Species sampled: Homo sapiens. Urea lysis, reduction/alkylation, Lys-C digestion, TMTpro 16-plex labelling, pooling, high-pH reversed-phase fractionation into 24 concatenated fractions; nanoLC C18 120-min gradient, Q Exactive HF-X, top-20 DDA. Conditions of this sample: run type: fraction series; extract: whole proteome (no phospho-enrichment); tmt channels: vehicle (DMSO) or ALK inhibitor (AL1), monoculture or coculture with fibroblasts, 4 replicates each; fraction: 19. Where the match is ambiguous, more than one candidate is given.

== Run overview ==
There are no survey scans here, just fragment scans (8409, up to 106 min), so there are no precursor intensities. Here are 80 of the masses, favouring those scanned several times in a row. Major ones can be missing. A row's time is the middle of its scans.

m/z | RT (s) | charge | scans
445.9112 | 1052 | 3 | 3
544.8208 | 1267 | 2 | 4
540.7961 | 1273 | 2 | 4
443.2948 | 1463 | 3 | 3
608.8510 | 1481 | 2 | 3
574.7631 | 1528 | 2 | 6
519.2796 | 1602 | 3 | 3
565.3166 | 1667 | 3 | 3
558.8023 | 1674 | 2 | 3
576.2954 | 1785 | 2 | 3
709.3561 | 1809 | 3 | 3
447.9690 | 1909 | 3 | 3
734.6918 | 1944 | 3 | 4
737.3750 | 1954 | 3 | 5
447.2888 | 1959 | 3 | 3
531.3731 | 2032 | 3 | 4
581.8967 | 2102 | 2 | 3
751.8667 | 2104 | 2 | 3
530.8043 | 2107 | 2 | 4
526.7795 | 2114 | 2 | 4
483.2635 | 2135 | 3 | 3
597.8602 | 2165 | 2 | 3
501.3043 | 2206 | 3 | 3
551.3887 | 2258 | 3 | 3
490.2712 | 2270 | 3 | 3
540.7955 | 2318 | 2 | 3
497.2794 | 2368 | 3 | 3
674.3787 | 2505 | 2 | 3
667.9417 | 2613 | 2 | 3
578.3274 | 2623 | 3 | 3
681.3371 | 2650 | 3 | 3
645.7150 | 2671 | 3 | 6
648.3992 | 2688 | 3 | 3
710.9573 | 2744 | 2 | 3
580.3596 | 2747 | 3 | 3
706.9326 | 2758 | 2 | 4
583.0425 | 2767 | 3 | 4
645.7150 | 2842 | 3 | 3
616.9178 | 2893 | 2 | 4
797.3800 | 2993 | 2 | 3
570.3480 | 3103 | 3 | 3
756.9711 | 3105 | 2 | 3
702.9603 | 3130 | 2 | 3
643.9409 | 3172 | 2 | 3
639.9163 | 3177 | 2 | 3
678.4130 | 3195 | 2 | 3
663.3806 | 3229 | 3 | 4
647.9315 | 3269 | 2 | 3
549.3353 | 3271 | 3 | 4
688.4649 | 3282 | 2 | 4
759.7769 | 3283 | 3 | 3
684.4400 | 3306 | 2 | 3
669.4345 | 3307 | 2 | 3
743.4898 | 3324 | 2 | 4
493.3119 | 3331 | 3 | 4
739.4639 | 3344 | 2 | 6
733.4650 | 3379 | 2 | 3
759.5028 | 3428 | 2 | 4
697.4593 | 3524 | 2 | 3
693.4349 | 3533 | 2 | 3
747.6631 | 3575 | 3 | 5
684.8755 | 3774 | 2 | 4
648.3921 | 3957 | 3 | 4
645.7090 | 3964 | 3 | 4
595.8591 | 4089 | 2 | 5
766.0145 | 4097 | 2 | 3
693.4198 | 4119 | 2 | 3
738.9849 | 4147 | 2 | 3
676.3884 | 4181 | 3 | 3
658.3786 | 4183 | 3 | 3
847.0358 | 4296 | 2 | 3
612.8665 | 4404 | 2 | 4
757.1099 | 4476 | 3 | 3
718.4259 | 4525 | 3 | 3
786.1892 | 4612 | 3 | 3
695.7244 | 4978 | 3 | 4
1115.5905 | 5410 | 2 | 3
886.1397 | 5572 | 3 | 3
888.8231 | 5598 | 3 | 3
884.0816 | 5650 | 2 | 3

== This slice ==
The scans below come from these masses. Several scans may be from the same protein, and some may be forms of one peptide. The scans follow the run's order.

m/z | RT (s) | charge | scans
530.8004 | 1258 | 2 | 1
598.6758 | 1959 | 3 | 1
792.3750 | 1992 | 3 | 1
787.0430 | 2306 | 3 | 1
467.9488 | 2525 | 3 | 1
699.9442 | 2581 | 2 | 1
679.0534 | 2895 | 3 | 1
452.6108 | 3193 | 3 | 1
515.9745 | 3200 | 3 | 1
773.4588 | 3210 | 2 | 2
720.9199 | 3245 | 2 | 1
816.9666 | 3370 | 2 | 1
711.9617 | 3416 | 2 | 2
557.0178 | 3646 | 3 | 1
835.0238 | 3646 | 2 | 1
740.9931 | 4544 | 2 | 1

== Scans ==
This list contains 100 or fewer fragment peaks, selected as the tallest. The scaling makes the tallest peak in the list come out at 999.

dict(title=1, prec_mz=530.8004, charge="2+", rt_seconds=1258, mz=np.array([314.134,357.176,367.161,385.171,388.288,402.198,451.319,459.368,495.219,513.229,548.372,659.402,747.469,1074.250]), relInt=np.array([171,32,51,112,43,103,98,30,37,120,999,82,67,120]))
Top candidate: SPEAQPK[+304.2071]
Probability: 98%
Close rivals: none found
From: Double-stranded RNA-specific adenosine deaminase (ADAR, P55265)
Identified fragments:
314.134 b3
357.176 a4
367.161 b4-H2O
385.171 b4
451.319 y1
495.219 b5-H2O
513.229 b5
548.372 y2
659.402 y3-NH3
747.469 y4

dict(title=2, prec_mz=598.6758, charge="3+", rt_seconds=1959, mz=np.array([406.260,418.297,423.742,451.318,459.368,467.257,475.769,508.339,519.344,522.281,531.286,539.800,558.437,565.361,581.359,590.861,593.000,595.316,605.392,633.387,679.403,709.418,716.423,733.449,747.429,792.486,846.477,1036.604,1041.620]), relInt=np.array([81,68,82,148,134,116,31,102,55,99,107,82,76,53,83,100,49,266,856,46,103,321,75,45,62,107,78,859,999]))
Top candidate: [+304.2071]-LYQHSQQPGK[+304.2071]
Probability: 99%
Close rivals: none found
From: Latent-transforming growth factor beta-binding protein 1 (LTBP1, Q14766)
Identified fragments:
418.297 b1
423.742 b4++
451.318 y1
467.257 b5++
508.339 y2
522.281 b6-H2O++
531.286 b6++
581.359 b2
593.000 p-NH3+++
595.316 b7++
605.392 y3
709.418 b3
716.423 y4-NH3
733.449 y4
846.477 b4

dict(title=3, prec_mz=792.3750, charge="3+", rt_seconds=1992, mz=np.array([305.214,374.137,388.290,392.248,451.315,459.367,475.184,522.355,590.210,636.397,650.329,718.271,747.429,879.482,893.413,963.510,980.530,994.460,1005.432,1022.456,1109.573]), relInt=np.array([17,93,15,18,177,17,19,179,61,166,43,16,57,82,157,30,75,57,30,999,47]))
Top candidate: [+304.2071]-SEENEEPM[+15.9949]ETDQNAK[+304.2071]
Probability: 98%
Close rivals: none found
From: Heat shock 70 kDa protein 4 (HSPA4, P34932)
Identified fragments:
305.214 intact tag
374.137 internal-EPM[+15.9949]
392.248 b1
451.315 y1
475.184 internal-PM[+15.9949]ET
522.355 y2
590.210 internal-PM[+15.9949]ETD
636.397 y3
650.329 b3
718.271 internal-PM[+15.9949]ETDQ
747.429 y4-NH3
879.482 y5
893.413 b5
963.510 y6-NH3
980.530 y6
994.460 a6
1005.432 b6-NH3
1022.456 b6
1109.573 y7

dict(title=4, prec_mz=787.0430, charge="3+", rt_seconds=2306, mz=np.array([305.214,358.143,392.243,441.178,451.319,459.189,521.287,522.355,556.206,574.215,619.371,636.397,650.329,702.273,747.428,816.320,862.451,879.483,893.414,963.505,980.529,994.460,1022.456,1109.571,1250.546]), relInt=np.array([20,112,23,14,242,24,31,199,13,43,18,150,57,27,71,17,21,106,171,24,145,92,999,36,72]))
Against scan 3, this peptide measures about 16.00 Da lighter. The peaks in common include scan 3's b5, b6, y1, y2, y3, y5, y6 and y7.
Top candidate: [+304.2071]-SEENEEPMETDQNAK[+304.2071]
Probability: 99%
Close rivals: none found
From: Heat shock 70 kDa protein 4 (HSPA4, P34932)
Identified fragments:
305.214 intact tag
358.143 internal-EPM
392.243 b1
451.319 y1
459.189 internal-PMET
521.287 b2
522.355 y2
574.215 internal-PMETD
619.371 y3-NH3
636.397 y3
650.329 b3
702.273 internal-PMETDQ
747.428 y4-NH3
862.451 y5-NH3
879.483 y5
893.414 b5
963.505 y6-NH3
980.529 y6
994.460 a6
1022.456 b6
1109.571 y7
1250.546 b8

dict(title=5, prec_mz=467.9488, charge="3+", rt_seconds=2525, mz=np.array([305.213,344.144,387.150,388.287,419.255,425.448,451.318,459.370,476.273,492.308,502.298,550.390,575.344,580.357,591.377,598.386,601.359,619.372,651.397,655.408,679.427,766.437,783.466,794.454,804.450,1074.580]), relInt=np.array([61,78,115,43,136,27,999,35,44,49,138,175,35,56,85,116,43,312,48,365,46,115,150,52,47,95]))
Top candidate: [+304.2071]-NTVQGFK[+304.2071]
Probability: 99%
Close rivals: none found
From: Heat shock 70 kDa protein 4 (HSPA4, P34932)
Identified fragments:
305.213 intact tag
419.255 b1
451.318 y1
492.308 a2
502.298 b2-H2O
591.377 a3
598.386 y2
601.359 b3-H2O
619.372 b3
655.408 y3
766.437 y4-NH3
783.466 y4
804.450 b5

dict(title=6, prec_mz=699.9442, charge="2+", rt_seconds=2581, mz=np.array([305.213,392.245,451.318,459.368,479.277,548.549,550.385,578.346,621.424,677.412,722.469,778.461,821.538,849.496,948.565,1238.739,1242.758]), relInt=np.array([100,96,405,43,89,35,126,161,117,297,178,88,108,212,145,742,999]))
Top candidate: [+304.2071]-SSVVTAVK[+304.2071]
Probability: 99%
Close rivals: none found
From: Cullin-associated NEDD8-dissociated protein 1 (CAND1, Q86VP6)
Identified fragments:
305.213 intact tag
392.245 b1
451.318 y1
479.277 b2
550.385 y2
578.346 b3
621.424 y3
677.412 b4
722.469 y4
778.461 b5
821.538 y5
849.496 b6
948.565 b7

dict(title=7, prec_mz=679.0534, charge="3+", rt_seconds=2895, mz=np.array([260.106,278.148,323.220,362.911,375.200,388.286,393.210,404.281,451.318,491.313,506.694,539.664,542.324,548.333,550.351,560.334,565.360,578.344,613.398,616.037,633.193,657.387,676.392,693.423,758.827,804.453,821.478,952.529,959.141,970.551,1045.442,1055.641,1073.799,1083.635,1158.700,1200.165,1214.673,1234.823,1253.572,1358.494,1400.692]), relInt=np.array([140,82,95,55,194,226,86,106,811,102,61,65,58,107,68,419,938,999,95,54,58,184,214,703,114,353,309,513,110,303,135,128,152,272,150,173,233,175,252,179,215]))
Top candidate: [+304.2071]-VSSPPPTIMQQNK[+304.2071]
Probability: 99%
Close rivals: none found
From: Tensin-1 (TNS1, Q9HBL0)
Identified fragments:
260.106 internal-MQ
393.210 internal-PPPT
404.281 b1
451.318 y1
491.313 b2
548.333 y2-NH3
550.351 a3
560.334 b3-H2O
565.360 y2
578.344 b3
657.387 b4-H2O
676.392 y3-NH3
693.423 y3
804.453 y4-NH3
821.478 y4
970.551 b7
1055.641 a8
1083.635 b8
1214.673 b9

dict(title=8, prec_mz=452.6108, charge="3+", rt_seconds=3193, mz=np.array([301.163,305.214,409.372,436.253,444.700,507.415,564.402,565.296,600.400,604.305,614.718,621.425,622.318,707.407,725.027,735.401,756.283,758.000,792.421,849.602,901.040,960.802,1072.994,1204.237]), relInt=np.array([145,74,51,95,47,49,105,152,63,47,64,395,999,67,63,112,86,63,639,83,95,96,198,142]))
Top candidate: [+304.2071]-MEGIGLK[+304.2071]
Probability: 99%
Close rivals: none found
From: PRA1 family protein 3 (ARL6IP5, O75915)
Identified fragments:
305.214 intact tag
436.253 b1
564.402 y2
565.296 b2
604.305 b3-H2O
621.425 y3
622.318 b3
707.407 a4
735.401 b4
792.421 b5

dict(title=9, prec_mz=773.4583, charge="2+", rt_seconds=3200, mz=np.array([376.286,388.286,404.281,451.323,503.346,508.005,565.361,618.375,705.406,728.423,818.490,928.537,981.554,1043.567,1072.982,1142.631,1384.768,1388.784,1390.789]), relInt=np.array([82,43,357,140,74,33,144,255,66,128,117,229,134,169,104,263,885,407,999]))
Top candidate: [+304.2071]-VVDSLYNK[+304.2071]
Probability: 99%
Close rivals: none found
From: 26S proteasome non-ATPase regulatory subunit 11 (PSMD11, O00231)
Identified fragments:
376.286 a1
404.281 b1
451.323 y1
503.346 b2
565.361 y2
618.375 b3
705.406 b4
728.423 y3
818.490 b5
928.537 y5
981.554 b6
1043.567 y6
1142.631 y7

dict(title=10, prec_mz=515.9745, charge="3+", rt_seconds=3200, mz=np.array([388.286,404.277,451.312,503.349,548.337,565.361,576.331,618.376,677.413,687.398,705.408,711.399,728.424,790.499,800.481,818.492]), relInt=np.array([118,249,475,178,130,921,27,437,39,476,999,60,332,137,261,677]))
The same neutral mass as scan 9, at another charge and at about the same time. Recurring here: scan 9's b1, b2, b3, b4, b5, y2 and y3.
Top candidate: [+304.2071]-VVDSLYNK[+304.2071]
Probability: 99%
Close rivals: none found
From: 26S proteasome non-ATPase regulatory subunit 11 (PSMD11, O00231)
Identified fragments:
404.277 b1
503.349 b2
548.337 y2-NH3
565.361 y2
618.376 b3
677.413 a4
687.398 b4-H2O
705.408 b4
711.399 y3-NH3
728.424 y3
790.499 a5
800.481 b5-H2O
818.492 b5

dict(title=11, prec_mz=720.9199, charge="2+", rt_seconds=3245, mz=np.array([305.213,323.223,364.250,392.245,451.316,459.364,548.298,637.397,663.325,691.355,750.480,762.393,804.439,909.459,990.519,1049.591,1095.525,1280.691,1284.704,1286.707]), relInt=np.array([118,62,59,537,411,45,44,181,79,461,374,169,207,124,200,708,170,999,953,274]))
Top candidate: [+304.2071]-SPSDLWK[+304.2071]
Probability: 98%
Close rivals: none found
From: DNA topoisomerase 2-beta (TOP2B, Q02880) (or a close relative)
Identified fragments:
305.213 intact tag
364.250 a1
392.245 b1
451.316 y1
637.397 y2
691.355 b4
750.480 y3
804.439 b5
990.519 b6
1049.591 y6

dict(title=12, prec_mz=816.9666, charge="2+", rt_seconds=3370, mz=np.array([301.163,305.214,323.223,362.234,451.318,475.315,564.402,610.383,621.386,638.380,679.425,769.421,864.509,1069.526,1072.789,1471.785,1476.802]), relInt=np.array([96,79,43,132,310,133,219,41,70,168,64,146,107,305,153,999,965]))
Top candidate: [+304.2071]-GLYMANDLK[+304.2071]
Probability: 99%
Close rivals: none found
From: Glutathione S-transferase kappa 1 (GSTK1, Q9Y2Q3)
Identified fragments:
305.214 intact tag
362.234 b1
451.318 y1
475.315 b2
564.402 y2
610.383 a3
638.380 b3
679.425 y3
769.421 b4
864.509 y5
1069.526 b7

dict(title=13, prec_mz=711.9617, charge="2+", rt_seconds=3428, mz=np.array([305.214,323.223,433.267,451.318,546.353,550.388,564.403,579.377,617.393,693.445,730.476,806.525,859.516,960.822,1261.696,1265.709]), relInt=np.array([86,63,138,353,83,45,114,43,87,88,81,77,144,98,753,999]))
Top candidate: [+304.2071]-QLAIELK[+304.2071]
Probability: 99%
Close rivals: none found
From: Serine/threonine-protein kinase N1 (PKN1, Q16512)
Identified fragments:
305.214 intact tag
433.267 b1
451.318 y1
546.353 b2
564.403 y2
617.393 b3
693.445 y3
730.476 b4
806.525 y4
859.516 b5

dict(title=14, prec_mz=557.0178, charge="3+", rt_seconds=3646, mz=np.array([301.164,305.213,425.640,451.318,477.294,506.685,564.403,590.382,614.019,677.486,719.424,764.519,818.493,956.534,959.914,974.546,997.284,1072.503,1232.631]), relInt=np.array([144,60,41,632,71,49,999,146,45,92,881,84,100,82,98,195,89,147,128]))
Top candidate: [+304.2071]-ATLEVSSIIK[+304.2071]
Probability: 99%
Close rivals: none found
From: ADP-ribosylation factor GTPase-activating protein 3 (ARFGAP3, Q9NP61)
Identified fragments:
305.213 intact tag
451.318 y1
477.294 b2
564.403 y2
590.382 b3
677.486 y3
719.424 b4
764.519 y4
818.493 b5
974.546 b7-H2O

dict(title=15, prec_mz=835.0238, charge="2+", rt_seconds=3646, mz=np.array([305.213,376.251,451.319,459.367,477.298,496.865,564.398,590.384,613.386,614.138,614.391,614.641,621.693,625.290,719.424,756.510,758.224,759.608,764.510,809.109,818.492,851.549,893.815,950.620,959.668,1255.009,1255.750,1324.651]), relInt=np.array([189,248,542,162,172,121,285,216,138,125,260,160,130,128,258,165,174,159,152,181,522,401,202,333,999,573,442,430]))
Same neutral mass as scan 14, in a different charge state and at about the same time. Shared peaks include scan 14's b2, b3, b4, b5, y1 and y2.
Top candidate: [+304.2071]-ATLEVSSIIK[+304.2071]
Probability: 99%
Close rivals: none found
From: ADP-ribosylation factor GTPase-activating protein 3 (ARFGAP3, Q9NP61)
Identified fragments:
305.213 intact tag
376.251 b1
451.319 y1
477.298 b2
564.398 y2
590.384 b3
719.424 b4
818.492 b5
851.549 y5
950.620 y6

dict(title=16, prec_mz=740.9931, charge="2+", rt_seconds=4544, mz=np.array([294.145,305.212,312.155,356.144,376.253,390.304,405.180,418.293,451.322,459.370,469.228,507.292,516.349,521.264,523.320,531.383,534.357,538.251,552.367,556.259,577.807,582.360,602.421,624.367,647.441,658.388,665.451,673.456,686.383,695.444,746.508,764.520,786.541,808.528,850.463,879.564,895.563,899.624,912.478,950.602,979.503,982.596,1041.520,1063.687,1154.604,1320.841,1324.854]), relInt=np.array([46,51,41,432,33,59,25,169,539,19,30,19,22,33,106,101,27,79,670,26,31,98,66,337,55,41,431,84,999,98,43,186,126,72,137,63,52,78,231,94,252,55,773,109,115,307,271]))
Top candidate: [+304.2071]-ILAAIIMK[+304.2071]
Probability: 99%
Close rivals: none found
From: Double-stranded RNA-specific adenosine deaminase (ADAR, P55265)
Identified fragments:
305.212 intact tag
390.304 a1
451.322 y1
531.383 b2
582.360 y2
602.421 b3
673.456 b4
695.444 y3
786.541 b5
808.528 y4
879.564 y5
899.624 b6
950.602 y6
1063.687 y7
Apparently also in the isolation window: [+304.2071]-AFYPEEISSMVLTK[+304.2071], 3+, precursor 741.75. Ions: b2 523.320, y2 552.367, y3 665.451, b3 686.383, y4 764.520, y5 895.563, b5 912.478, y6 982.596, b6 1041.520, b7 1154.604

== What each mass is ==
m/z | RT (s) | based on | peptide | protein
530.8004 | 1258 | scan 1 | SPEAQPK[+304.2071] | ADAR
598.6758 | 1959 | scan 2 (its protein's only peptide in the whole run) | [+304.2071]-LYQHSQQPGK[+304.2071] | LTBP1 (rests on one peptide)
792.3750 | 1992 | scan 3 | [+304.2071]-SEENEEPM[+15.9949]ETDQNAK[+304.2071] | HSPA4
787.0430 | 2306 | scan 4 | [+304.2071]-SEENEEPMETDQNAK[+304.2071] | HSPA4
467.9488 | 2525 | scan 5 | [+304.2071]-NTVQGFK[+304.2071] | HSPA4
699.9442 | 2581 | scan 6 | [+304.2071]-SSVVTAVK[+304.2071] | CAND1
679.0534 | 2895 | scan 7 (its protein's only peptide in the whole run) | [+304.2071]-VSSPPPTIMQQNK[+304.2071] | TNS1 (rests on one peptide)
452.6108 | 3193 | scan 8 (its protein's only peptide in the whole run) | [+304.2071]-MEGIGLK[+304.2071] | ARL6IP5 (rests on one peptide)
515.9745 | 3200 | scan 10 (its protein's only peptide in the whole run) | [+304.2071]-VVDSLYNK[+304.2071] | PSMD11 (rests on one peptide)
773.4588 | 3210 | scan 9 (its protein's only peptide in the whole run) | [+304.2071]-VVDSLYNK[+304.2071] | PSMD11 (rests on one peptide)
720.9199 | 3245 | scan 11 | [+304.2071]-SPSDLWK[+304.2071] | TOP2B (or a close relative)
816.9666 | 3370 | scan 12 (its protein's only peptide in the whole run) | [+304.2071]-GLYMANDLK[+304.2071] | GSTK1 (rests on one peptide)
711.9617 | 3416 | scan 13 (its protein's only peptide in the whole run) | [+304.2071]-QLAIELK[+304.2071] | PKN1 (rests on one peptide)
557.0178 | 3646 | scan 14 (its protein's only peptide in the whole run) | [+304.2071]-ATLEVSSIIK[+304.2071] | ARFGAP3 (rests on one peptide)
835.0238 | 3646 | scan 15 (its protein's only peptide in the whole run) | [+304.2071]-ATLEVSSIIK[+304.2071] | ARFGAP3 (rests on one peptide)
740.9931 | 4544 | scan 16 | [+304.2071]-ILAAIIMK[+304.2071] | ADAR

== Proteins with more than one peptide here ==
- Scans 1 and 16: 2 peptides of Double-stranded RNA-specific adenosine deaminase (ADAR, P55265). These scans cover residues 825-831 and 868-875 of its 1226 residues.
- Scans 3, 4 and 5: 2 peptides of Heat shock 70 kDa protein 4 (HSPA4, P34932). These scans cover residues 62-68 and 503-517 of its 840 residues.